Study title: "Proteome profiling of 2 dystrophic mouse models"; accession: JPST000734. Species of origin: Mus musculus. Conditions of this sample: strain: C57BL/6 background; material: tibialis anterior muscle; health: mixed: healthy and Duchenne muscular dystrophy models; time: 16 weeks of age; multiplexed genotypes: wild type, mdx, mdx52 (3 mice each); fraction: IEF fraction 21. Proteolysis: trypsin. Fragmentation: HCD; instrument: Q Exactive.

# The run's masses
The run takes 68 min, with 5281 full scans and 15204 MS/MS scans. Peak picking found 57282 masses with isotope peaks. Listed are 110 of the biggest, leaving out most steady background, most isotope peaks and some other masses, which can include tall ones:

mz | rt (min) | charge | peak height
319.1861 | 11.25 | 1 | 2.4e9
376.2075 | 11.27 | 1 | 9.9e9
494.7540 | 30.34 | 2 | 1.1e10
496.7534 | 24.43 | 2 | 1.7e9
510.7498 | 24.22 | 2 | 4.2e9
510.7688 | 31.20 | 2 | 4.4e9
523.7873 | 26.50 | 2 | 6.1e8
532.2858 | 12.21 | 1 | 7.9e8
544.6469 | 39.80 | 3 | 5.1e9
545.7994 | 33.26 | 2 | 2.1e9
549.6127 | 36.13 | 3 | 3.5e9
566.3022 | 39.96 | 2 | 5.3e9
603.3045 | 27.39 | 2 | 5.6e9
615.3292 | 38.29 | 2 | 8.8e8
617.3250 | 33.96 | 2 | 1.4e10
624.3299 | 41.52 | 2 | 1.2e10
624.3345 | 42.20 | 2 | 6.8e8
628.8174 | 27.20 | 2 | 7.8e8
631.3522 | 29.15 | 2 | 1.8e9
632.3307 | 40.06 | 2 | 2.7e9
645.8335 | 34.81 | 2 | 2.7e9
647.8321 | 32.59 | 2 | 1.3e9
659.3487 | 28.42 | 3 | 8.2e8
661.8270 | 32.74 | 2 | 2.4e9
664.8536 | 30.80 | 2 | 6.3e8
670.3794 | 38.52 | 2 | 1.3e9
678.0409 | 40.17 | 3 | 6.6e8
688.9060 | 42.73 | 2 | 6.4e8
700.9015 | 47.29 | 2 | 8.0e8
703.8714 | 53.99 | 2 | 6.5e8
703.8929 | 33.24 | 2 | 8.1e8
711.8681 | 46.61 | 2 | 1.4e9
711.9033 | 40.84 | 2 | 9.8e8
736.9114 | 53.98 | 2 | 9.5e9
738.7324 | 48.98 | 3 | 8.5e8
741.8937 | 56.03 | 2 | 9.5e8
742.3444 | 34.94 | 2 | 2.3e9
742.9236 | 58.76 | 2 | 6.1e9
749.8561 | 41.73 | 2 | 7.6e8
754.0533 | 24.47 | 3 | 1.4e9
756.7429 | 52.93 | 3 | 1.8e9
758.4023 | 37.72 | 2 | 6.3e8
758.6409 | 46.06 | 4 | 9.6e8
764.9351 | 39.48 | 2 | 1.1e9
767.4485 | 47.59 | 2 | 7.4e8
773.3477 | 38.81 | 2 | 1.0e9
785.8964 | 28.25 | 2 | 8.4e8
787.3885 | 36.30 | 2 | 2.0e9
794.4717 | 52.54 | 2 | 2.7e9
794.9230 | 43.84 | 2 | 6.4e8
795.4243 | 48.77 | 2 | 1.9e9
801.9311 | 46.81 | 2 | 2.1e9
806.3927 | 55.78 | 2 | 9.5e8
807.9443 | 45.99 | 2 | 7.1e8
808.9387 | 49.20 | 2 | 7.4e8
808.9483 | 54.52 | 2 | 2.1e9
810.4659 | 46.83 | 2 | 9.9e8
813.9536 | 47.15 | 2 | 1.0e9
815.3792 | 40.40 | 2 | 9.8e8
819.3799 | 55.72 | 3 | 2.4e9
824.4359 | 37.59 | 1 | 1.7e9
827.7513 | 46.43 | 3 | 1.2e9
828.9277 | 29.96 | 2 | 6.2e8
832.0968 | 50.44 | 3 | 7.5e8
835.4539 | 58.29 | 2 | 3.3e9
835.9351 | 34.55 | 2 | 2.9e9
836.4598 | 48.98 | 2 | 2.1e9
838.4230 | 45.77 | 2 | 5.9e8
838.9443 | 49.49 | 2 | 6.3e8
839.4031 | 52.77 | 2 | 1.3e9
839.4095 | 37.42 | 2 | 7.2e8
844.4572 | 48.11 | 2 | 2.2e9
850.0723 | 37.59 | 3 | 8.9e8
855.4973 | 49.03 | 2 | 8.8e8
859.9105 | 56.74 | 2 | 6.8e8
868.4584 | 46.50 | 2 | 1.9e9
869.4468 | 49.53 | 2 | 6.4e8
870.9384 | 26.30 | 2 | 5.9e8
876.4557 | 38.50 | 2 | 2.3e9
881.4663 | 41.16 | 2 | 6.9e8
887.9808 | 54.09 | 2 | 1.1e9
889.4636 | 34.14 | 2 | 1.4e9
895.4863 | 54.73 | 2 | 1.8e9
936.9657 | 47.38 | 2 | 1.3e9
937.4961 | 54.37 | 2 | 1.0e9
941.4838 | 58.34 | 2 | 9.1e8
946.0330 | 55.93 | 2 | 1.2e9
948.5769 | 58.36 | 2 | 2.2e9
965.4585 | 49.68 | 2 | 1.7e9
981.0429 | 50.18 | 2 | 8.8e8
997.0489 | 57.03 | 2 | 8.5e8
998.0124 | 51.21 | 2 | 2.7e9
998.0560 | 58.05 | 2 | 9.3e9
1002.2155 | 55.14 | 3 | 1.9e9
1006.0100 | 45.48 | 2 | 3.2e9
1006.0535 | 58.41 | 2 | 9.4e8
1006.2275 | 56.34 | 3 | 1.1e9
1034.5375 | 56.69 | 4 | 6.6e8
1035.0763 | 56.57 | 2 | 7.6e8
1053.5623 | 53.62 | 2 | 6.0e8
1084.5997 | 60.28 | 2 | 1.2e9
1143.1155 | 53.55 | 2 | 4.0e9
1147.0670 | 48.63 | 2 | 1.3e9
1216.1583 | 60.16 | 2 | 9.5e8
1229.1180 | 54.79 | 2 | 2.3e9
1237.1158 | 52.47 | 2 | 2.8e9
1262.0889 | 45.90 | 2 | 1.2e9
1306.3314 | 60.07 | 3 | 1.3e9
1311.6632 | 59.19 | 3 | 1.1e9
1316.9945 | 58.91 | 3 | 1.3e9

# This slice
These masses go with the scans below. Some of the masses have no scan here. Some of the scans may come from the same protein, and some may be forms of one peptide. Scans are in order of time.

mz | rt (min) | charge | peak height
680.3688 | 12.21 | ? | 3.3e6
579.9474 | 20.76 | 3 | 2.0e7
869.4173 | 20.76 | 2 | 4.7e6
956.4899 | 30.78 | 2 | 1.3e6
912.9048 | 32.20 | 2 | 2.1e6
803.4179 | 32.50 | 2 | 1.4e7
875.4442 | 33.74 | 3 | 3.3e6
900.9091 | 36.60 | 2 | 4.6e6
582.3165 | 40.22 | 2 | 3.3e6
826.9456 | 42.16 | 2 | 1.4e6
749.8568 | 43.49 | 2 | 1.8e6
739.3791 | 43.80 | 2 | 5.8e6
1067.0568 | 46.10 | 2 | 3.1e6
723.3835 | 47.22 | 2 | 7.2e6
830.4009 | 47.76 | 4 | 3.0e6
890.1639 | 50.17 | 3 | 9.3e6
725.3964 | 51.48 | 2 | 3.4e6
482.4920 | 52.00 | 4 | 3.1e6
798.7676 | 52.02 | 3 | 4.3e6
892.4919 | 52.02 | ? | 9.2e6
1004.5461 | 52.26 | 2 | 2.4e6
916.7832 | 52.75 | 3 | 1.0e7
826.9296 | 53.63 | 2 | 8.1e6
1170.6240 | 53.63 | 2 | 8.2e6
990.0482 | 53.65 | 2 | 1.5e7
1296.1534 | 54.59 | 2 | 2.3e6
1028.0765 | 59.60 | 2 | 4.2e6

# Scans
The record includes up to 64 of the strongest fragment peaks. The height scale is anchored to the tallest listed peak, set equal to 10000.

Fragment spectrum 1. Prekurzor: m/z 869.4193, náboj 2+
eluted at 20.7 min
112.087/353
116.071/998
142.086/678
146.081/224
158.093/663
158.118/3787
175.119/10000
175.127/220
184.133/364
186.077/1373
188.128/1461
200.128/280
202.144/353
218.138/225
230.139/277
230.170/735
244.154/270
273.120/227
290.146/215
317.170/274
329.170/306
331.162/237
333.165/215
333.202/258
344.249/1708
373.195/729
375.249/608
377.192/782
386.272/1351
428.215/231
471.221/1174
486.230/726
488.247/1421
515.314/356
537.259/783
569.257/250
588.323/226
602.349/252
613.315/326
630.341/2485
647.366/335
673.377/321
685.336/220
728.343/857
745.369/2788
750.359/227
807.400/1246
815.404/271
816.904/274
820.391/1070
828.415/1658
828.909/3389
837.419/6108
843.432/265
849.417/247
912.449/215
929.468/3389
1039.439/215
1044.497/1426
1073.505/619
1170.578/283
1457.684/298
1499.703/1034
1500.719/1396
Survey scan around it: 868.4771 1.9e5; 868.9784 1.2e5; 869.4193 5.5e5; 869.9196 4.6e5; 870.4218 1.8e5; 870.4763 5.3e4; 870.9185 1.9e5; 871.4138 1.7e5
Match: [TMT6plex]-REDDTSGM[Oxidation]LPTDR (0.99)
Protein: LIM domain only 7 (Lmo7, A0AAQ4VMW3)
Fragment ions: 112.09 is imm R-NH3, 158.09 is y1-NH3, 175.12 is y1, 230.17 is cleaved tag, 273.12 is y2-NH3, 290.15 is y2, 386.27 is b1, 471.22 is y4-NH3, 488.25 is y4, 515.31 is b2, 569.26 is b8²⁺, 602.35 is a3, 613.32 is b3-NH3, 630.34 is b3, 728.34 is b4-NH3, 745.37 is b4, 837.42 is precursor-CH4SO²⁺, 929.47 is y9-CH4SO, 1044.50 is y10-CH4SO, 1073.51 is b8-CH4SO

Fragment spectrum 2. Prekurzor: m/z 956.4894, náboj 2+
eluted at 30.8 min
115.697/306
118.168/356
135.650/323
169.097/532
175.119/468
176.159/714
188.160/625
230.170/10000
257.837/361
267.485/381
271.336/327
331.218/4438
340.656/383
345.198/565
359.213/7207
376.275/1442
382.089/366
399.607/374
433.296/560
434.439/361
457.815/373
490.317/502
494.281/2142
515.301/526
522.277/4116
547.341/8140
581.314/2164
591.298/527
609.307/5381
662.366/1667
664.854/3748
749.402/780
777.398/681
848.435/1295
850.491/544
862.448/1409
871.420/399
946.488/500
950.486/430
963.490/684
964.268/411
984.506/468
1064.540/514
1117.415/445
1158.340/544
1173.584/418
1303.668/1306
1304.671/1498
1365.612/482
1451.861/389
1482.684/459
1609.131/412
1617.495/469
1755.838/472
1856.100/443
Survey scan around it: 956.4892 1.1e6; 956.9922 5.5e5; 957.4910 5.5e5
Match: [TMT6plex]-EYSPAATTAEN[Deamidated]GGGK[TMT6plex] (0.99)
Protein: Sodium/potassium-transporting ATPase subunit alpha-2 (Atp1a2, Q6PIE5)
Fragment ions: 169.10 is internal PA, 230.17 is cleaved tag, 331.22 is a1, 359.21 is b1, 376.28 is y1, 433.30 is y2, 490.32 is y3, 494.28 is a2, 522.28 is b2, 547.34 is y4, 581.31 is a3, 591.30 is b3-H2O, 609.31 is b3, 662.37 is y5, 749.40 is a5, 777.40 is b5, 848.44 is b6, 862.45 is y7, 963.49 is y8, 1064.54 is y9, 1303.67 is y12, 1304.67 is y12+i

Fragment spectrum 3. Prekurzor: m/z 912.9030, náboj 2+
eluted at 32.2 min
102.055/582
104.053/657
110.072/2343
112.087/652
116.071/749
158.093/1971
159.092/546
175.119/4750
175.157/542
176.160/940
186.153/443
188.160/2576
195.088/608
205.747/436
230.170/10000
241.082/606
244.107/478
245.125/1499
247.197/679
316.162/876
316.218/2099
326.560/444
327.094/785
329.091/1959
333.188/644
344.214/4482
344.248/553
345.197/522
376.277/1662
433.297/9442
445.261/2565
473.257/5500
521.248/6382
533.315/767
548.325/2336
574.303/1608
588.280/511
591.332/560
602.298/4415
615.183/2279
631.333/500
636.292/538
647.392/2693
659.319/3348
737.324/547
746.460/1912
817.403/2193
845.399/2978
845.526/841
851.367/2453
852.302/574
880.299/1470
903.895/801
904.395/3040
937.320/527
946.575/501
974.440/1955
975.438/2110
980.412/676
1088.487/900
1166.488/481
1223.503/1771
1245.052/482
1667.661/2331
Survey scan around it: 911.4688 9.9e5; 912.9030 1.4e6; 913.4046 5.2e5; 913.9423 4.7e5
Match: [TMT6plex]-NEEGWENSEGMASR (0.99)
Protein: Immunoglobulin-like and fibronectin type III domain-containing protein 1 (Igfn1, Q3KNY0)
Fragment ions: 102.06 is imm E, 104.05 is imm M, 112.09 is imm R-NH3, 158.09 is y1-NH3, 159.09 is imm W, 175.12 is y1, 230.17 is cleaved tag, 244.11 is internal GW, 245.13 is y2-NH3, 316.16 is y3-NH3, 316.22 is a1, 333.19 is y3, 344.21 is b1, 445.26 is a2, 473.26 is b2, 521.25 is y5, 574.30 is a3, 602.30 is b3, 659.32 is b4, 737.32 is y7, 817.40 is a5, 845.40 is b5, 851.37 is y8, 903.90 is precursor-H2O²⁺, 904.40 is precursor-NH3²⁺, 974.44 is b6, 975.44 is b6+i, 980.41 is y9, 1088.49 is b7, 1166.49 is y10, 1223.50 is y11

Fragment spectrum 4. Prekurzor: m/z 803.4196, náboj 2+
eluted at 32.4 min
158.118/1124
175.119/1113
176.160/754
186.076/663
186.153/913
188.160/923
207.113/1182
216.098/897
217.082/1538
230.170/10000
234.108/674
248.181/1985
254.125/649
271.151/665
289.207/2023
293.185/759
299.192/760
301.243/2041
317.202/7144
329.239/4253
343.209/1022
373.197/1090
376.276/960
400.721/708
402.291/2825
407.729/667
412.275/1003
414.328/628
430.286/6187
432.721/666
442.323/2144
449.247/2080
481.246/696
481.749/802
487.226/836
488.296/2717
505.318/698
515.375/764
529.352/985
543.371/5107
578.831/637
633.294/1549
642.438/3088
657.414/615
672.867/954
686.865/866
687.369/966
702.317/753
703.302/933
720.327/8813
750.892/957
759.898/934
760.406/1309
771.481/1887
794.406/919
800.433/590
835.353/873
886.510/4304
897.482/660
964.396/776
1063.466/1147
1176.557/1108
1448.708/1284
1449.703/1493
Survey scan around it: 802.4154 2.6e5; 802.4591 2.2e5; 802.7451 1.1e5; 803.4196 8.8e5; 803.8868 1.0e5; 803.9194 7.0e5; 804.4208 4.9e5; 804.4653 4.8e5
Match: [TMT6plex]-SIIVEDNRSEQS (0.99)
Protein: Mitochondrial import inner membrane translocase subunit Tim21 (Timm21, Q8CCM6)
Fragment ions: 216.10 is y2-H2O, 217.08 is y2-NH3, 230.17 is cleaved tag, 234.11 is y2, 271.15 is internal NR, 289.21 is a1, 317.20 is b1, 402.29 is a2, 412.28 is b2-H2O, 430.29 is b2, 487.23 is internal NRSE, 515.38 is a3, 543.37 is b3, 578.83 is b8²⁺, 642.44 is b4, 686.87 is b10²⁺, 687.37 is b10²⁺+i, 702.32 is y6-H2O, 703.30 is y6-NH3, 720.33 is y6, 750.89 is b11²⁺, 771.48 is b5, 794.41 is precursor-H2O²⁺, 835.35 is y7, 886.51 is b6, 964.40 is y8, 1063.47 is y9, 1176.56 is y10

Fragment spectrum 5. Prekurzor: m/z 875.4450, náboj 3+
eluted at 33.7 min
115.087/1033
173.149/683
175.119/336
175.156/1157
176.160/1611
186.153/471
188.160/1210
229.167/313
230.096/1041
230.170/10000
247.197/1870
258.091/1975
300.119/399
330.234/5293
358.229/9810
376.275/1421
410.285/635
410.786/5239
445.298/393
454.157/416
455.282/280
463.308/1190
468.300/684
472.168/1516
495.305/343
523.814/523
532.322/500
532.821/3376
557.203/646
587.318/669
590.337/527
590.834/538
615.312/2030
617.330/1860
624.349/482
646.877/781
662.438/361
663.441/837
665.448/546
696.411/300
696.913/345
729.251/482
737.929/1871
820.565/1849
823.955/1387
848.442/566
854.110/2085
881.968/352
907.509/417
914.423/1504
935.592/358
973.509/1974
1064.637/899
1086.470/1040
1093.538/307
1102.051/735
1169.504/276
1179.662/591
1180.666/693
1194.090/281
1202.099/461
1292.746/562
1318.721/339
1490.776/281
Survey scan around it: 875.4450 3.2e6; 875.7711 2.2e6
Match: [TMT6plex]-QPC[Carbamidomethyl]PSDGDM[Oxidation]VIDEDK[TMT6plex]SK[TMT6plex] (0.99)
Protein: PC4 and SFRS1-interacting protein (Psip1, Q99JF8)
Fragment ions: 230.10 is internal PC[Carbamidomethyl]-CO, 230.17 is cleaved tag, 258.09 is internal PC[Carbamidomethyl], 300.12 is internal PSD, 330.23 is a1, 358.23 is b1, 376.28 is y1, 410.79 is y3²⁺, 445.30 is y2-H2O, 455.28 is b2, 463.31 is y2, 468.30 is y4²⁺, 472.17 is internal PSDGD, 523.81 is y5-H2O²⁺, 532.82 is y5²⁺, 557.20 is internal PC[Carbamidomethyl]PSD, 587.32 is a3, 590.34 is y6²⁺, 590.83 is y6²⁺+i, 615.31 is b3, 646.88 is y7²⁺, 696.41 is y8²⁺, 696.91 is y8²⁺+i, 820.57 is y3, 854.11 is precursor-CH4SO³⁺, 914.42 is b6, 935.59 is y4, 1064.64 is y5, 1086.47 is b8, 1169.50 is b9-CH4SO, 1179.66 is y6, 1180.67 is y6+i, 1292.75 is y7

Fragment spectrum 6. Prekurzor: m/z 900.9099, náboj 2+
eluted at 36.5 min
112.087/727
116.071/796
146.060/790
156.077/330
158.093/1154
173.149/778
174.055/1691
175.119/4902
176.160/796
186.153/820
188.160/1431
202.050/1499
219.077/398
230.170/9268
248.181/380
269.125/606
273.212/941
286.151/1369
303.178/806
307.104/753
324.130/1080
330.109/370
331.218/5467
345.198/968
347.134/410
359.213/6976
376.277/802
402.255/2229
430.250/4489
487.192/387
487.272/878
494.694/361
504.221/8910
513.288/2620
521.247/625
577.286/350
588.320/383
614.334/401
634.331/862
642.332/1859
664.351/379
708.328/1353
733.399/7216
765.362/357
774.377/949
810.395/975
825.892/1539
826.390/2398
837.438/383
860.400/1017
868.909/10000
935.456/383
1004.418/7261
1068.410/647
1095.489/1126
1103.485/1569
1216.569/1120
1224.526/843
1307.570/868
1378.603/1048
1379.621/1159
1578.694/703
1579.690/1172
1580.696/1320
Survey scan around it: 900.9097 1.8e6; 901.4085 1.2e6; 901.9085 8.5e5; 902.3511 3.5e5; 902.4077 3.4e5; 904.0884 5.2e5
Match: [TMT6plex]-EAM[Oxidation]EC[Carbamidomethyl]SDVIW[Dioxidation]QR (0.90)
Protein: LanC-like protein 2 (Lancl2, Q9JJK2)
Fragment ions: 112.09 is imm R-NH3, 158.09 is y1-NH3, 175.12 is y1, 230.17 is cleaved tag, 286.15 is y2-NH3, 303.18 is y2, 331.22 is a1, 347.13 is internal W[Dioxidation]Q, 359.21 is b1, 402.26 is a2, 430.25 is b2, 504.22 is y3-NH3, 513.29 is b3-CH4SO, 521.25 is y3, 577.29 is b3, 634.33 is y4, 642.33 is b4-CH4SO, 733.40 is y5, 868.91 is precursor-CH4SO²⁺, 935.46 is y7, 1004.42 is b7-CH4SO, 1068.41 is b7, 1095.49 is y8, 1103.49 is b8-CH4SO, 1216.57 is b9-CH4SO, 1224.53 is y9, 1307.57 is y10-CH4SO, 1378.60 is y11-CH4SO

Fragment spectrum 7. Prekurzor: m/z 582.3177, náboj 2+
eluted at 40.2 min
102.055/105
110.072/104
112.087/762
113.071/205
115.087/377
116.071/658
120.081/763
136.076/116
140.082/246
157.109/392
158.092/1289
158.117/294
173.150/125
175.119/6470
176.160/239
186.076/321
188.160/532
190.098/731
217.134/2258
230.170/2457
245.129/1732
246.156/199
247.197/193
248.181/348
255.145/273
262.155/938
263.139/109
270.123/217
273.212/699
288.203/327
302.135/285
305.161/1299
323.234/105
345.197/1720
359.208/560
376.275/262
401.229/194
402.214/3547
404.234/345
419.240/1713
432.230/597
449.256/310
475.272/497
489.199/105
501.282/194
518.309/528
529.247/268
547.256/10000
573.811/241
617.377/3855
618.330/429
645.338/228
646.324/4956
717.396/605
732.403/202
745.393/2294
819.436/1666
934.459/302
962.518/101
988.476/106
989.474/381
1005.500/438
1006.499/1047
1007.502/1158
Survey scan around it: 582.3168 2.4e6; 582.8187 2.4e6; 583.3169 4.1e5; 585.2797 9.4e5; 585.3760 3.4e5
Match: [TMT6plex]-DSDVVPFR (0.99)
Protein: SH3 and multiple ankyrin repeat domains protein 3 (Shank3, Q4ACU6)
Fragment ions: 112.09 is imm R-NH3, 120.08 is imm F, 157.11 is y1-H2O, 158.09 is y1-NH3, 175.12 is y1, 217.13 is internal PF-CO, 230.17 is cleaved tag, 245.13 is internal PF, 302.14 is internal SDV, 305.16 is y2-NH3, 345.20 is b1, 401.23 is y3-H2O, 402.21 is y3-NH3, 404.23 is a2, 419.24 is y3, 432.23 is b2, 501.28 is y4-NH3, 518.31 is y4, 529.25 is b3-H2O, 547.26 is b3, 617.38 is y5, 618.33 is a4, 646.32 is b4, 717.40 is a5, 732.40 is y6, 745.39 is b5, 819.44 is y7

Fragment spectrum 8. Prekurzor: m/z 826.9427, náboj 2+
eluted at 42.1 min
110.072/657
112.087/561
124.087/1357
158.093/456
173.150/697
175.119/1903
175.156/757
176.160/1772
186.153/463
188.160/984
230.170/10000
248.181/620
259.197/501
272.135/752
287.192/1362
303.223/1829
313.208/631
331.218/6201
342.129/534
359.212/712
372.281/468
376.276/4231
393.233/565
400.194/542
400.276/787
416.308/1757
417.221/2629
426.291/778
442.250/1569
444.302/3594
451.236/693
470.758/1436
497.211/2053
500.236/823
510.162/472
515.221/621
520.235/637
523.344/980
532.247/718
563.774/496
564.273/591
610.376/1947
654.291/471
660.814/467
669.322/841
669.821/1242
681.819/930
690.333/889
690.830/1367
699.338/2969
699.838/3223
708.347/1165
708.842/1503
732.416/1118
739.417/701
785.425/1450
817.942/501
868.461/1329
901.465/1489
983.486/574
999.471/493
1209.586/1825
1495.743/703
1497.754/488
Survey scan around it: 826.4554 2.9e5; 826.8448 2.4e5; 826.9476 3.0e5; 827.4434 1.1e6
Match: [TMT6plex]-TLPEDEESFK[TMT6plex] (0.99)
Protein: A-kinase anchor protein 9 (Akap9, Q70FJ1)
Fragment ions: 230.17 is cleaved tag, 303.22 is a1, 331.22 is b1, 342.13 is internal PED, 376.28 is y1, 416.31 is a2, 426.29 is b2-H2O, 444.30 is b2, 523.34 is y2, 610.38 is y3, 739.42 is y4, 785.43 is b5, 817.94 is precursor-H2O²⁺, 868.46 is y5, 983.49 is y6, 1209.59 is y8

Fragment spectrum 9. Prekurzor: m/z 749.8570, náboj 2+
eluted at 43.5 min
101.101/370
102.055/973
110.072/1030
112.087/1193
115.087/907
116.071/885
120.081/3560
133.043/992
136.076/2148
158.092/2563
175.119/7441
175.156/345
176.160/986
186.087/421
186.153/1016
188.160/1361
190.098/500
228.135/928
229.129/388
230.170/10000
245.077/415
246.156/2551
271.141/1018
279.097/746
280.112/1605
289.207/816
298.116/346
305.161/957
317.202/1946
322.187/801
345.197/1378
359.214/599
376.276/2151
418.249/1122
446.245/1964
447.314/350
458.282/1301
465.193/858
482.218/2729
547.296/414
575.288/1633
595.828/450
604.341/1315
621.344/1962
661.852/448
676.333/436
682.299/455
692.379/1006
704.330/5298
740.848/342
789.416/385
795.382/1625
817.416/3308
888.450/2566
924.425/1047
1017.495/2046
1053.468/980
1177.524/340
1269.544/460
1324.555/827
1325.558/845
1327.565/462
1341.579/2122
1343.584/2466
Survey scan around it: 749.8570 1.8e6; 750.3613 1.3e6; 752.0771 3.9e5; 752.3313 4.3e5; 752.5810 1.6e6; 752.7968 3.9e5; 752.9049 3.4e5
Match: [TMT6plex]-SEEELAEC[Carbamidomethyl]FR (0.99)
Protein: Troponin C, skeletal muscle (Tnnc2, P20801)
Fragment ions: 102.06 is imm E, 112.09 is imm R-NH3, 120.08 is imm F, 133.04 is imm C(cam), 158.09 is y1-NH3, 175.12 is y1, 230.17 is cleaved tag, 289.21 is a1, 305.16 is y2-NH3, 317.20 is b1, 322.19 is y2, 418.25 is a2, 446.25 is b2, 465.19 is y3-NH3, 482.22 is y3, 547.30 is a3, 575.29 is b3, 676.33 is a4, 682.30 is y5, 704.33 is b4, 740.85 is precursor-H2O²⁺, 789.42 is a5, 795.38 is y6, 817.42 is b5, 888.45 is b6, 924.43 is y7, 1017.50 is b7, 1053.47 is y8, 1177.52 is b8

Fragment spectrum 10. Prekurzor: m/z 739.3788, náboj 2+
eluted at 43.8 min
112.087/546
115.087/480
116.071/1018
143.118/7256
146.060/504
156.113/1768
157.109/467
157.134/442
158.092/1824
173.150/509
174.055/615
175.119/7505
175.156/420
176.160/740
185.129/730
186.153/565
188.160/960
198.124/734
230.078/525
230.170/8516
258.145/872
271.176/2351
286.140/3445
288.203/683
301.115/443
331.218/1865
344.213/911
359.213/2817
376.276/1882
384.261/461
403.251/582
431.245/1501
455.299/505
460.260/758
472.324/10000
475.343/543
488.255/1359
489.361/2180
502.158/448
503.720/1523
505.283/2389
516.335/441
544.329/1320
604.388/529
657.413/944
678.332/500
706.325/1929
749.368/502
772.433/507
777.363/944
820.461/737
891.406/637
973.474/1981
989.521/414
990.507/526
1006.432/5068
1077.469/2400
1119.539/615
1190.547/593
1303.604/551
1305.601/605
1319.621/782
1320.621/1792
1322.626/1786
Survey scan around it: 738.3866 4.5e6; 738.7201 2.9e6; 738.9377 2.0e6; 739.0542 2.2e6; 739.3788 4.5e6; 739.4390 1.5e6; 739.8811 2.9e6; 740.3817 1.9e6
Match: [TMT6plex]-EEW[Dioxidation]ANDALLR (0.90)
Protein: Ecto-ADP-ribosyltransferase 3 (Art3, Q8R2G4)
Fragment ions: 112.09 is imm R-NH3, 157.11 is y1-H2O, 157.13 is internal AL-CO, 158.09 is y1-NH3, 175.12 is y1, 185.13 is internal AL, 230.08 is internal ND, 230.17 is cleaved tag, 271.18 is y2-NH3, 288.20 is y2, 301.12 is internal AND, 331.22 is a1, 359.21 is b1, 384.26 is y3-NH3, 455.30 is y4-NH3, 460.26 is a2, 472.32 is y4, 488.26 is b2, 678.33 is a3, 706.33 is b3, 749.37 is a4, 772.43 is y7, 777.36 is b4, 891.41 is b5, 973.47 is y8-NH3, 990.51 is y8, 1006.43 is b6, 1077.47 is b7, 1119.54 is y9, 1190.55 is b8

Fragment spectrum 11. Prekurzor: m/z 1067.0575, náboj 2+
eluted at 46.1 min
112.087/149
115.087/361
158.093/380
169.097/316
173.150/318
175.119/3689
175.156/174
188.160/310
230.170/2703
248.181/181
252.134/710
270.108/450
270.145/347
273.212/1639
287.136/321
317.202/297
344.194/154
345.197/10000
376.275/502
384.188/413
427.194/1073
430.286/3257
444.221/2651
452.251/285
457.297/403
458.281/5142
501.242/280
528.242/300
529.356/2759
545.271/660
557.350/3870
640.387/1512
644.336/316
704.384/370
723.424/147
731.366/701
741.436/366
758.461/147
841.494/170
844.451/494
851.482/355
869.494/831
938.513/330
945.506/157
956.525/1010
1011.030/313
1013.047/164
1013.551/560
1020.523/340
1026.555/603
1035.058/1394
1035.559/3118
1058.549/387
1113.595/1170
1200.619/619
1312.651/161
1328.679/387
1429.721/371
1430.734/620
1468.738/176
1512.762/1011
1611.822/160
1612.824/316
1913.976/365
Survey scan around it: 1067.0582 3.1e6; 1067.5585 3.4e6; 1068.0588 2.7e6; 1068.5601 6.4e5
Match: [TMT6plex]-DIVM[Oxidation]TQSPATLSVTPGDR (0.99)
Protein: B2 12-1 anti-human butyrylcholinesterase (BChE) light chain variable region (A0A0M4KPD8)
Fragment ions: 112.09 is imm R-NH3, 158.09 is y1-NH3, 169.10 is internal PA, 175.12 is y1, 230.17 is cleaved tag, 252.13 is internal PAT-H2O, 270.11 is internal PGD, 270.15 is internal PAT, 317.20 is a1, 345.20 is b1, 384.19 is internal QSPA, 427.19 is y4-NH3, 430.29 is a2, 444.22 is y4, 458.28 is b2, 528.24 is y5-NH3, 529.36 is a3, 545.27 is y5, 557.35 is b3, 640.39 is b4-CH4SO, 644.34 is y6, 704.38 is b4, 731.37 is y7, 741.44 is b5-CH4SO, 844.45 is y8, 869.49 is b6-CH4SO, 945.51 is y9, 956.53 is b7-CH4SO, 1020.52 is b7, 1035.06 is precursor-CH4SO²⁺, 1035.56 is precursor-CH4SO²⁺+i, 1058.55 is precursor-NH3²⁺, 1113.60 is y11, 1200.62 is y12, 1328.68 is y13, 1429.72 is y14, 1430.73 is y14+i, 1512.76 is y15-CH4SO

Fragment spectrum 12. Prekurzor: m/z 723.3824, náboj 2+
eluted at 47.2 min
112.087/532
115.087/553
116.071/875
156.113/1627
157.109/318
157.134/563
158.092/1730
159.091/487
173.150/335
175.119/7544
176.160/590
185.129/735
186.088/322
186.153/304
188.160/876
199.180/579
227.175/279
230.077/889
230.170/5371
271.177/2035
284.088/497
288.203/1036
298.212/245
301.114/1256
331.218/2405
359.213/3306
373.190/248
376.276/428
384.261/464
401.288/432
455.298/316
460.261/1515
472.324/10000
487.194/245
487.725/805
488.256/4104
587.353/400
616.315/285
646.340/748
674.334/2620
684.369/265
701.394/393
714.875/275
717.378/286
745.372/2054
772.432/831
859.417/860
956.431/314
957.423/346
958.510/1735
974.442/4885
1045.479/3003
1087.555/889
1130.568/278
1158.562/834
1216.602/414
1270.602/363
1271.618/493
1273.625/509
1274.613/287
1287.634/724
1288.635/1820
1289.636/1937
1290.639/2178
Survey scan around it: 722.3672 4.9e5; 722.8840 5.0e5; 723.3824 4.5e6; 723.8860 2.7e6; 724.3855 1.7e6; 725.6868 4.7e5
Against scan 10, the neutral mass is about 31.99 Da lighter. Shared peaks include that scan's b1, b2, y1, y2, y4 and y7. Moved by the same mass: that scan's b3 to 674.33, b4 to 745.37, b5 to 859.42, b6 to 974.44, b7 to 1045.48.
Match: [TMT6plex]-EEWANDALLR (0.99)
Protein: Ecto-ADP-ribosyltransferase 3 (Art3, Q8R2G4)
Fragment ions: 112.09 is imm R-NH3, 157.11 is y1-H2O, 157.13 is internal AL-CO, 158.09 is y1-NH3, 159.09 is imm W, 175.12 is y1, 185.13 is internal AL, 186.09 is internal AN, 199.18 is internal LL-CO, 227.18 is internal LL, 230.08 is internal ND, 230.17 is cleaved tag, 271.18 is y2-NH3, 288.20 is y2, 298.21 is internal ALL, 301.11 is internal AND, 331.22 is a1, 359.21 is b1, 384.26 is y3-NH3, 401.29 is y3, 455.30 is y4-NH3, 460.26 is a2, 472.32 is y4, 487.19 is internal WAND, 488.26 is b2, 587.35 is y5, 646.34 is a3, 674.33 is b3, 684.37 is y6-NH3, 701.39 is y6, 714.88 is precursor-NH3²⁺, 717.38 is a4, 745.37 is b4, 772.43 is y7, 859.42 is b5, 956.43 is b6-H2O, 957.42 is b6-NH3, 958.51 is y8, 974.44 is b6, 1045.48 is b7, 1087.56 is y9, 1130.57 is a8, 1158.56 is b8

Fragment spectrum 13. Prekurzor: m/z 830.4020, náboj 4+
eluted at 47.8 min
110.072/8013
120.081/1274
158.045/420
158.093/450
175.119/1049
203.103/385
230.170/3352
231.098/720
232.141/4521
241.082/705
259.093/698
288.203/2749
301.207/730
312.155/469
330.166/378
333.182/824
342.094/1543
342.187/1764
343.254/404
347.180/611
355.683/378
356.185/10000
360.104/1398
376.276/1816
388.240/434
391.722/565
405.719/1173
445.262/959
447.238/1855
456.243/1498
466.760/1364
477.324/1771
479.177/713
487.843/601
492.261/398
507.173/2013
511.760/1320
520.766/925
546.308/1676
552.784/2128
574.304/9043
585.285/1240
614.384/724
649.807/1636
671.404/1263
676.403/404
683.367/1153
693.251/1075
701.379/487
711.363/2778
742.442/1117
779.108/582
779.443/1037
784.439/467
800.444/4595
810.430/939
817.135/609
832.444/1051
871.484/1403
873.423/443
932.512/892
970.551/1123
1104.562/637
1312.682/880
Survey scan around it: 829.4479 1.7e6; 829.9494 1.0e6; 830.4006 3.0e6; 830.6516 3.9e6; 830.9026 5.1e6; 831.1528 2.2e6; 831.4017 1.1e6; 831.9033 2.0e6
Match: [TMT6plex]-ASGEHVTEEEIESLMK[Succinyl]DGDK[TMT6plex]NNDGR (0.80); other (0.20)
Protein: Troponin C, skeletal muscle (Tnnc2, P20801), if the peptide is right
Fragment ions: 110.07 is imm H, 158.09 is y1-NH3, 175.12 is y1, 203.10 is internal TE-CO, 230.17 is cleaved tag, 231.10 is internal TE, 232.14 is y2, 241.08 is internal EE-H2O, 259.09 is internal EE, 301.21 is b1, 312.16 is internal VTE-H2O, 330.17 is internal VTE, 347.18 is b5-H2O²⁺, 356.19 is b5²⁺, 388.24 is b2, 405.72 is b6²⁺, 445.26 is b3, 447.24 is b7-H2O²⁺, 456.24 is b7²⁺, 466.76 is y6²⁺, 511.76 is b8-H2O²⁺, 520.77 is b8²⁺, 546.31 is a4, 552.78 is y8²⁺, 574.30 is b4, 585.29 is b9²⁺, 649.81 is b10²⁺, 683.37 is a5, 701.38 is internal DK[TMT6plex]NN, 711.36 is b5, 810.43 is b6, 932.51 is y6, 1104.56 is y8

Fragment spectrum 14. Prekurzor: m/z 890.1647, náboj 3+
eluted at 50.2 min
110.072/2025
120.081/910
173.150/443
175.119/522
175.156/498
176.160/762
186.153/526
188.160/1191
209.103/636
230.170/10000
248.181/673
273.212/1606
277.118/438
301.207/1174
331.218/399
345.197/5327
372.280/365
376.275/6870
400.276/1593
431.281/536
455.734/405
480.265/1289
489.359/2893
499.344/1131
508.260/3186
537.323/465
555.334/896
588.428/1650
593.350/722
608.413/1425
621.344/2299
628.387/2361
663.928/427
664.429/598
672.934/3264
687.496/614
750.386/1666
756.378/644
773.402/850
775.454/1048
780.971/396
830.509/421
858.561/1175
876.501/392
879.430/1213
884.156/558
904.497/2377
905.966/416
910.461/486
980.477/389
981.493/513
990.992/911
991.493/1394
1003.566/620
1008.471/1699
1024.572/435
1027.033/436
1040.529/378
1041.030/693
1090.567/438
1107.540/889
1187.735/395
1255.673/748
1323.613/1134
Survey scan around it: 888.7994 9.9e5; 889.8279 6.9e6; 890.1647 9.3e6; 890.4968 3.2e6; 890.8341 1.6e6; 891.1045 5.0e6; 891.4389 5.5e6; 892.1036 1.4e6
Match: [TMT6plex]-DYIEEEVTDEK[TMT6plex]GNVVLK[TMT6plex] isolated at M+1 (0.99)
Protein: Rab3 GTPase-activating protein catalytic subunit (Rab3gap1, Q80UJ7)
Fragment ions: 230.17 is cleaved tag, 345.20 is b1, 376.28 is y1, 480.27 is a2, 489.36 is y2, 508.26 is b2, 588.43 is y3, 593.35 is a3, 608.41 is y7²⁺, 621.34 is b3, 663.93 is y8-H2O²⁺, 664.43 is y8-H2O²⁺+i, 672.93 is y8²⁺, 687.50 is y4, 750.39 is b4, 780.97 is y10²⁺, 830.51 is y11²⁺, 858.56 is y6, 879.43 is b5, 884.16 is precursor-NH3³⁺, 980.48 is a6, 990.99 is b13²⁺, 991.49 is b13²⁺+i, 1008.47 is b6, 1040.53 is b14²⁺, 1041.03 is b14²⁺+i, 1107.54 is b7, 1323.61 is b9

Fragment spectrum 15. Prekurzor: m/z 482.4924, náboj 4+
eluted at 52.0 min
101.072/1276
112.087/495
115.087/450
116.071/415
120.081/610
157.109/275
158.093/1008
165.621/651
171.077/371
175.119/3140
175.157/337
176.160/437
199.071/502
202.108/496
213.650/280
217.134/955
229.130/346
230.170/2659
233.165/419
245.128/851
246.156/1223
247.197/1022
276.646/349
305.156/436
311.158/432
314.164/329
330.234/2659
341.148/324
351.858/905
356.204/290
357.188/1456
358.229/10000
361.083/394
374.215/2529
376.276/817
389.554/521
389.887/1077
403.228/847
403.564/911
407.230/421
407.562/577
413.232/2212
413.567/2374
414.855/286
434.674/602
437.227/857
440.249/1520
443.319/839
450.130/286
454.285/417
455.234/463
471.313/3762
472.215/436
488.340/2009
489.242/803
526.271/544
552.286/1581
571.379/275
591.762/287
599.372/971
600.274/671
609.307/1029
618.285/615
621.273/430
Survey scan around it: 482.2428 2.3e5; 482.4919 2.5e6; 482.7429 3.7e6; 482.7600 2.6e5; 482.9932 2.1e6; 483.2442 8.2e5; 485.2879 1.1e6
Match: [TMT6plex]-QLQSPFILDEDQAR with a calcium ion in place of two protons (+37.947 Da) (unlocalised) (0.90)
Protein: UDP-N-acetylhexosamine pyrophosphorylase-like protein 1 (Uap1l1, Q3TW96)
Fragment ions: 101.07 is imm Q, 112.09 is imm R-NH3, 120.08 is imm F, 157.11 is y1-H2O, 158.09 is y1-NH3, 175.12 is y1, 217.13 is internal PF-CO, 229.13 is y2-NH3, 230.17 is cleaved tag, 245.13 is internal PF, 246.16 is y2, 330.23 is a1, 356.20 is y3-H2O, 357.19 is y3-NH3, 358.23 is b1, 374.22 is y3, 443.32 is a2, 454.29 is b2-NH3, 471.31 is b2, 472.22 is y4-NH3, 489.24 is y4, 571.38 is a3, 599.37 is b3, 621.27 is y10²⁺

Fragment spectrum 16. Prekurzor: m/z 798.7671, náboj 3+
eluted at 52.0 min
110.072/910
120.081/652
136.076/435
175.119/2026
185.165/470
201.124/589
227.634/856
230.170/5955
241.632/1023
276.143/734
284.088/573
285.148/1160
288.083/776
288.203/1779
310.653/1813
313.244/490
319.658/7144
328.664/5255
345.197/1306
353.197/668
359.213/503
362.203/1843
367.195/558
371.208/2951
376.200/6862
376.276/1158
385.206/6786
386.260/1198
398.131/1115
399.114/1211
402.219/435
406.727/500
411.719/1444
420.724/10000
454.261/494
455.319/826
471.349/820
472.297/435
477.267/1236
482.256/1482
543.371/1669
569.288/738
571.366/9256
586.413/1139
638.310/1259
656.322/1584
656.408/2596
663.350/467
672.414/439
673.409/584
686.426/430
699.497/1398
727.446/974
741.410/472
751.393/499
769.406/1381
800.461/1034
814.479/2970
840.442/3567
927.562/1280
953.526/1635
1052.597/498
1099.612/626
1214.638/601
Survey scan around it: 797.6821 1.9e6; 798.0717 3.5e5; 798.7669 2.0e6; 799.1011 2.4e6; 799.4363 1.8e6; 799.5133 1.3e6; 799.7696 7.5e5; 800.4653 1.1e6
Match: [TMT6plex]-DHSSLALVQN[Deamidated]GDISAPSAILR (0.90)
Protein: Ankyrin repeat domain-containing protein 40 (Ankrd40, Q5SUE8)
Fragment ions: 110.07 is imm H, 175.12 is y1, 201.12 is internal SL, 230.17 is cleaved tag, 241.63 is b2²⁺, 276.14 is b3-H2O²⁺, 285.15 is b3²⁺, 288.08 is internal N[Deamidated]GD, 288.20 is y2, 319.66 is b4-H2O²⁺, 328.66 is b4²⁺, 345.20 is b1, 376.20 is b5-H2O²⁺, 385.21 is b5²⁺, 411.72 is b6-H2O²⁺, 420.72 is b6²⁺, 454.26 is a2, 477.27 is b7²⁺, 482.26 is b2, 569.29 is b3, 638.31 is b4-H2O, 656.32 is b4, 656.41 is y6, 727.45 is y7, 741.41 is a5, 751.39 is b5-H2O, 769.41 is b5, 814.48 is y8, 840.44 is b6, 927.56 is y9, 953.53 is b7, 1052.60 is b8, 1099.61 is y11, 1214.64 is y12

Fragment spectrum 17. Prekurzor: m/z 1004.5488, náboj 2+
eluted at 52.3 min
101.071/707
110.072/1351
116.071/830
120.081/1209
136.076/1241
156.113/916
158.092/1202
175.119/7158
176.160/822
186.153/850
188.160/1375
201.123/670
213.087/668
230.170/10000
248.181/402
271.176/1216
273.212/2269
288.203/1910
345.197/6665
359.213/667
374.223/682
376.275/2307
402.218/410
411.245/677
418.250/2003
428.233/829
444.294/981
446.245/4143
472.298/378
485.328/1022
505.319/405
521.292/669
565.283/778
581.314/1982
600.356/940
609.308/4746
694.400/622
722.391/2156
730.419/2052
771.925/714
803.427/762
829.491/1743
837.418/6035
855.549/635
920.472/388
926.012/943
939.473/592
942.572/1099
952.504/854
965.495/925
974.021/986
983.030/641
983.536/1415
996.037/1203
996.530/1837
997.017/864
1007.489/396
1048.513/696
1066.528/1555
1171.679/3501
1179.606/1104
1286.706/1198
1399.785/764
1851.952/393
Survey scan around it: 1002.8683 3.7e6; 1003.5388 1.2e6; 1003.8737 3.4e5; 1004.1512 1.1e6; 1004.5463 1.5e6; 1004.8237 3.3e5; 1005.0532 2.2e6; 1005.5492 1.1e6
Match: [TMT6plex]-DTYLDTQIVGQTGVIR (0.99)
Protein: Transcription elongation factor SPT5 (Supt5h, O55201)
Fragment ions: 101.07 is imm Q, 136.08 is imm Y, 158.09 is y1-NH3, 175.12 is y1, 230.17 is cleaved tag, 271.18 is y2-NH3, 288.20 is y2, 345.20 is b1, 418.25 is a2, 428.23 is b2-H2O, 444.29 is y4, 446.25 is b2, 581.31 is a3, 609.31 is b3, 694.40 is a4, 722.39 is b4, 730.42 is y7, 829.49 is y8, 837.42 is b5, 942.57 is y9, 996.04 is precursor-NH3²⁺, 996.53 is precursor-NH3²⁺+i, 1048.51 is b7-H2O, 1066.53 is b7, 1171.68 is y11, 1179.61 is b8, 1286.71 is y12, 1399.79 is y13

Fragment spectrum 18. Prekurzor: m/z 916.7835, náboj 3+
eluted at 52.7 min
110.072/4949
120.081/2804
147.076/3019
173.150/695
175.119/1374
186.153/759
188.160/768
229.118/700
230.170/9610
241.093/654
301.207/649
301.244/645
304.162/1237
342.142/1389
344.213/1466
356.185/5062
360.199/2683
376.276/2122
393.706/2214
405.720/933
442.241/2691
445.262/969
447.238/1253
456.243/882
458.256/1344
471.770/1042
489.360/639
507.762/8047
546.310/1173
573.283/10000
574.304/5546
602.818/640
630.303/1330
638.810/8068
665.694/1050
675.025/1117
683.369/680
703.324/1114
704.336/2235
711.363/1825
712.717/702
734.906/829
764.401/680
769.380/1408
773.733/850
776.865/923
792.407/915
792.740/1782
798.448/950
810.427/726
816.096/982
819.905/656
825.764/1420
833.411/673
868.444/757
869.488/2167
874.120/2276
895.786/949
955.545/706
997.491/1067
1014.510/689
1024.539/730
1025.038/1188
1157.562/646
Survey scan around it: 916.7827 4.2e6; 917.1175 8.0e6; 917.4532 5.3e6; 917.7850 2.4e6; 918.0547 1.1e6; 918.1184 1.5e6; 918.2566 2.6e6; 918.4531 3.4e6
Match: [TMT6plex]-NNDGRIDFDEFLK[TMT6plex]M[Oxidation]M[Oxidation]EGVQ (0.99)
Protein: Troponin C, skeletal muscle (Tnnc2, P20801)
Fragment ions: 120.08 is imm F, 147.08 is y1, 229.12 is y2-NH3, 230.17 is cleaved tag, 344.21 is b1, 393.71 is b5²⁺, 442.24 is internal DGRI, 458.26 is b2, 507.76 is b7²⁺, 573.28 is b3, 630.30 is b4, 638.81 is b9²⁺, 703.32 is b10²⁺, 769.38 is b5-NH3, 776.87 is b11²⁺, 833.41 is b12²⁺, 997.49 is b7-NH3, 1014.51 is b7

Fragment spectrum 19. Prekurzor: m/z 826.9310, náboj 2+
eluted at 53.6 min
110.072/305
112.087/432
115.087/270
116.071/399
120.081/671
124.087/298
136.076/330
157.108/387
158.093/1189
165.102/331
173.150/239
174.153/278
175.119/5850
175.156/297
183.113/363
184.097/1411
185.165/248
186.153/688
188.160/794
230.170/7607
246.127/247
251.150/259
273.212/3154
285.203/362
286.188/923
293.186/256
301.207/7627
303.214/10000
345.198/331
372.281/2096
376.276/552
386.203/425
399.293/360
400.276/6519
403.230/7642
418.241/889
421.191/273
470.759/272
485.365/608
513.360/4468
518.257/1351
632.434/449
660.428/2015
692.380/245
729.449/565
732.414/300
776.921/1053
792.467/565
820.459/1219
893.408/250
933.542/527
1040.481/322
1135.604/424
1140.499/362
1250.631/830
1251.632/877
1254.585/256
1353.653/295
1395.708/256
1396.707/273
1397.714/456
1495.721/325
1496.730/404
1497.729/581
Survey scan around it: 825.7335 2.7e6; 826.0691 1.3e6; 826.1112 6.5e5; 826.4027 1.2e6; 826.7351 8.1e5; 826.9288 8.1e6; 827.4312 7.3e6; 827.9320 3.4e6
Match: [TMT6plex]-AVLFC[Carbamidomethyl]LSDDK[Succinyl]R (0.90)
Protein: Cofilin-2 (Cfl2, P45591)
Fragment ions: 112.09 is imm R-NH3, 120.08 is imm F, 157.11 is y1-H2O, 158.09 is y1-NH3, 175.12 is y1, 230.17 is cleaved tag, 273.21 is a1, 301.21 is b1, 372.28 is a2, 386.20 is y2-NH3, 400.28 is b2, 403.23 is y2, 421.19 is internal LFC[Carbamidomethyl], 485.37 is a3, 513.36 is b3, 518.26 is y3, 632.43 is a4, 660.43 is b4, 792.47 is a5, 820.46 is b5, 933.54 is b6, 1135.60 is b8, 1140.50 is y8, 1250.63 is b9, 1251.63 is b9+i

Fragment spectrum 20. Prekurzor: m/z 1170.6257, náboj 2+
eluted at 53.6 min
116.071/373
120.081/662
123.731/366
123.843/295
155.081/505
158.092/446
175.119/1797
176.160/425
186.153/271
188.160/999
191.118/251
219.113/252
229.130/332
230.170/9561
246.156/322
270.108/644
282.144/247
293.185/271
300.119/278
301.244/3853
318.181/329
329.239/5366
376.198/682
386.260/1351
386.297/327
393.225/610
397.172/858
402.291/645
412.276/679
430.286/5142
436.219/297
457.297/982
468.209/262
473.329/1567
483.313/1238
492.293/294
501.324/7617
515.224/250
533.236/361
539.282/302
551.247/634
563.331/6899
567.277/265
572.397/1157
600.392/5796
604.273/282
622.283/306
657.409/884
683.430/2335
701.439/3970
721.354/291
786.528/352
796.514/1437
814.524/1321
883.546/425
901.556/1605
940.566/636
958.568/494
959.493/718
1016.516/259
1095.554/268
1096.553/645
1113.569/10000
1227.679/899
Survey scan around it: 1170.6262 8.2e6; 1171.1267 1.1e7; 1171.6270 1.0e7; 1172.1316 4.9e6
Match: [TMT6plex]-VTAVTLSGPGDPGPPSDAVFAR (0.99)
Protein: Immunoglobulin-like and fibronectin type III domain-containing protein 1 (Igfn1, Q3KNY0)
Fragment ions: 120.08 is imm F, 155.08 is internal GP, 158.09 is y1-NH3, 175.12 is y1, 191.12 is internal FA-CO, 219.11 is internal FA, 229.13 is y2-NH3, 230.17 is cleaved tag, 246.16 is y2, 270.11 is internal PGD, 282.14 is internal PPS, 300.12 is internal PSD, 301.24 is a1, 318.18 is internal AVF, 329.24 is b1, 376.20 is y3-NH3, 393.23 is y3, 397.17 is internal PPSD, 402.29 is a2, 412.28 is b2-H2O, 430.29 is b2, 436.22 is internal PGPPS, 468.21 is internal PPSDA, 473.33 is a3, 483.31 is b3-H2O, 492.29 is y4, 501.32 is b3, 551.25 is internal PGPPSD, 563.33 is y5, 567.28 is internal PPSDAV, 572.40 is a4, 600.39 is b4, 683.43 is b5-H2O, 701.44 is b5, 786.53 is a6, 796.51 is b6-H2O, 814.52 is b6, 883.55 is b7-H2O, 901.56 is b7, 940.57 is b8-H2O, 959.49 is y9, 1016.52 is y10, 1095.55 is y11-H2O, 1113.57 is y11, 1227.68 is b11

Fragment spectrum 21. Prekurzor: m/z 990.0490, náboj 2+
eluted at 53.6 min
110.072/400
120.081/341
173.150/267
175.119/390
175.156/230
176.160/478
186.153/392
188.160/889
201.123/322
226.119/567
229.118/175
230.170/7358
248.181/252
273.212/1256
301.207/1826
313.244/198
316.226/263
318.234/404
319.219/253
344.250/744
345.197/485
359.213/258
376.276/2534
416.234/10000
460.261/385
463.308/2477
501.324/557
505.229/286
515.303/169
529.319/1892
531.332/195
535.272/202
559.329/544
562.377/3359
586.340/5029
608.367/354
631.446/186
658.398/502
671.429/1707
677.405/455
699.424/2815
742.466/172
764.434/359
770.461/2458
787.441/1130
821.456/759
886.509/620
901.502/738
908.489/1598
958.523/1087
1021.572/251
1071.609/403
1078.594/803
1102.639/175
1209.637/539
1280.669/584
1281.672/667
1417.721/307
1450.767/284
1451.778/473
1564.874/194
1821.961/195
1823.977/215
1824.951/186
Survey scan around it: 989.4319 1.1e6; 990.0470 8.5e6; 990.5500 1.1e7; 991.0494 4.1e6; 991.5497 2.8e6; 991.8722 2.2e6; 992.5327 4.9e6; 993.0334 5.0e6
Match: [TMT6plex]-ADIGIAMGISGSDVSK[TMT6plex] (0.99)
Protein: Sodium/potassium-transporting ATPase subunit alpha-2 (Atp1a2, Q6PIE5)
Fragment ions: 201.12 is internal IS, 229.12 is internal DI, 230.17 is cleaved tag, 273.21 is a1, 301.21 is b1, 376.28 is y1, 416.23 is b2, 463.31 is y2, 501.32 is a3, 529.32 is b3, 562.38 is y3, 586.34 is b4, 671.43 is a5, 677.41 is y4, 699.42 is b5, 742.47 is a6, 764.43 is y5, 770.46 is b6, 821.46 is y6, 901.50 is b7, 908.49 is y7, 958.52 is b8, 1021.57 is y8, 1071.61 is b9, 1078.59 is y9, 1209.64 is y10, 1280.67 is y11, 1281.67 is y11+i, 1417.72 is b13, 1450.77 is y13, 1451.78 is y13+i

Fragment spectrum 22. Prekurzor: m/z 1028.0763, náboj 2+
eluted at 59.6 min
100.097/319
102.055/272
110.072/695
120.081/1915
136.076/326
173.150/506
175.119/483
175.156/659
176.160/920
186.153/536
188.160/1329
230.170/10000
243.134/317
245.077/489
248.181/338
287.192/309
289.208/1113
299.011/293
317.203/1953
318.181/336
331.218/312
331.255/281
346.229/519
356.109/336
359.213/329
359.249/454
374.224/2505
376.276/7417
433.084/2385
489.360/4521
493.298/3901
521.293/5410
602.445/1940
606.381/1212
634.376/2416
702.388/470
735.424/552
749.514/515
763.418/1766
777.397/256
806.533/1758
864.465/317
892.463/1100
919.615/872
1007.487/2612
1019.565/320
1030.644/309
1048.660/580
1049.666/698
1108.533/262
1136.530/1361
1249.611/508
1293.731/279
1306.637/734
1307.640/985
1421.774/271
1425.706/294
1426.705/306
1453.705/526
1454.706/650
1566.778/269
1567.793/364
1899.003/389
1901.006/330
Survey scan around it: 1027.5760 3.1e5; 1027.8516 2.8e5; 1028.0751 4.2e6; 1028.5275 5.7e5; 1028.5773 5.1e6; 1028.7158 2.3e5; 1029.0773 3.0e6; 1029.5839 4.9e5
Match: [TMT6plex]-SGFIEEDELGFILK[TMT6plex] (0.75); other (0.25)
Fragment ions: 102.06 is imm E, 120.08 is imm F, 230.17 is cleaved tag, 243.13 is internal IE, 245.08 is internal ED, 289.21 is a1, 317.20 is b1, 318.18 is internal GFI, 346.23 is a2, 359.25 is y1-NH3, 374.22 is b2, 376.28 is y1, 489.36 is y2, 493.30 is a3, 521.29 is b3, 602.45 is y3, 606.38 is a4, 634.38 is b4, 702.39 is y10-H2O²⁺, 735.42 is a5, 749.51 is y4, 763.42 is b5, 806.53 is y5, 864.47 is a6, 892.46 is b6, 919.62 is y6, 1007.49 is b7, 1019.57 is precursor-NH3²⁺, 1030.64 is y7-H2O, 1048.66 is y7, 1049.67 is y7+i, 1108.53 is a8, 1136.53 is b8, 1249.61 is b9, 1306.64 is b10, 1307.64 is b10+i, 1421.77 is y10, 1425.71 is a11, 1426.71 is a11+i, 1453.71 is b11, 1454.71 is b11+i, 1566.78 is b12, 1567.79 is b12+i

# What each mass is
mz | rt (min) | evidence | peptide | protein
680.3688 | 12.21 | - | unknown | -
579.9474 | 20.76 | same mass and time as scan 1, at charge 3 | [TMT6plex]-REDDTSGM[Oxidation]LPTDR | Lmo7
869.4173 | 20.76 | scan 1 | [TMT6plex]-REDDTSGM[Oxidation]LPTDR | Lmo7
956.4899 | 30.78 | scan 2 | [TMT6plex]-EYSPAATTAEN[Deamidated]GGGK[TMT6plex] | Atp1a2
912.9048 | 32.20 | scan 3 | [TMT6plex]-NEEGWENSEGMASR | Igfn1
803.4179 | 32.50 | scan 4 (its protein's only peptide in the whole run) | [TMT6plex]-SIIVEDNRSEQS | Timm21 (rests on one peptide)
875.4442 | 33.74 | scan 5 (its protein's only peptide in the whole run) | [TMT6plex]-QPC[Carbamidomethyl]PSDGDM[Oxidation]VIDEDK[TMT6plex]SK[TMT6plex] | Psip1 (rests on one peptide)
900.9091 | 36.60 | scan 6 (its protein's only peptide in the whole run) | [TMT6plex]-EAM[Oxidation]EC[Carbamidomethyl]SDVIW[Dioxidation]QR | Lancl2 (rests on one peptide)
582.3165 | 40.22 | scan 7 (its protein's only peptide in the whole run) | [TMT6plex]-DSDVVPFR | Shank3 (rests on one peptide)
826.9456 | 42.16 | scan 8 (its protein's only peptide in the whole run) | [TMT6plex]-TLPEDEESFK[TMT6plex] | Akap9 (rests on one peptide)
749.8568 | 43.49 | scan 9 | [TMT6plex]-SEEELAEC[Carbamidomethyl]FR | Tnnc2
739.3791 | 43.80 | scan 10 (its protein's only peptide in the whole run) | [TMT6plex]-EEW[Dioxidation]ANDALLR | Art3 (rests on one peptide)
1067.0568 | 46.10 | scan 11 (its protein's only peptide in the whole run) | [TMT6plex]-DIVM[Oxidation]TQSPATLSVTPGDR | B2 12-1 anti-human butyrylcholinesterase (BChE) light chain variable region (A0A0M4KPD8) (rests on one peptide)
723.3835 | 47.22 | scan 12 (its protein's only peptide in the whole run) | [TMT6plex]-EEWANDALLR | Art3 (rests on one peptide)
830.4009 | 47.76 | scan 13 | [TMT6plex]-ASGEHVTEEEIESLMK[Succinyl]DGDK[TMT6plex]NNDGR (uncertain) | Tnnc2, if the peptide is right
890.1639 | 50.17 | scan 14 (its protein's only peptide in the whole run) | [TMT6plex]-DYIEEEVTDEK[TMT6plex]GNVVLK[TMT6plex] isolated at M+1 | Rab3gap1 (rests on one peptide)
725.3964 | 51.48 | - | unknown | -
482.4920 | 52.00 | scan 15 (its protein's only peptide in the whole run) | [TMT6plex]-QLQSPFILDEDQAR, carrying a calcium ion in place of two protons (+37.947 Da) at an undetermined site | Uap1l1 (rests on one peptide)
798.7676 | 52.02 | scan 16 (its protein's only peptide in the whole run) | [TMT6plex]-DHSSLALVQN[Deamidated]GDISAPSAILR | Ankrd40 (rests on one peptide)
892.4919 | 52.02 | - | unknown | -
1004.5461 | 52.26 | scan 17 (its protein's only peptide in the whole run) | [TMT6plex]-DTYLDTQIVGQTGVIR | Supt5h (rests on one peptide)
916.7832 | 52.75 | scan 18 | [TMT6plex]-NNDGRIDFDEFLK[TMT6plex]M[Oxidation]M[Oxidation]EGVQ | Tnnc2
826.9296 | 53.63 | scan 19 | [TMT6plex]-AVLFC[Carbamidomethyl]LSDDK[Succinyl]R | Cfl2
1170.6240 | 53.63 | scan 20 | [TMT6plex]-VTAVTLSGPGDPGPPSDAVFAR | Igfn1
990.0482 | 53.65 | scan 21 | [TMT6plex]-ADIGIAMGISGSDVSK[TMT6plex] | Atp1a2
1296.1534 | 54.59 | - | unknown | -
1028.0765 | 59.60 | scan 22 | [TMT6plex]-SGFIEEDELGFILK[TMT6plex] (uncertain) | -

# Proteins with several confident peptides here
- Scans 2 and 21: 2 peptides of Sodium/potassium-transporting ATPase subunit alpha-2 (Atp1a2, Q6PIE5). These scans cover residues 8-22 and 725-740 of its 1020 residues.
- Scans 3 and 20: 2 peptides of Immunoglobulin-like and fibronectin type III domain-containing protein 1 (Igfn1, Q3KNY0). These scans cover residues 1092-1105 and 2416-2437 of its 2849 residues.
- Scans 9 and 18: 2 peptides of Troponin C, skeletal muscle (Tnnc2, P20801). These scans cover residues 92-101 and 142-160 of its 160 residues. Scan 13 may belong here too.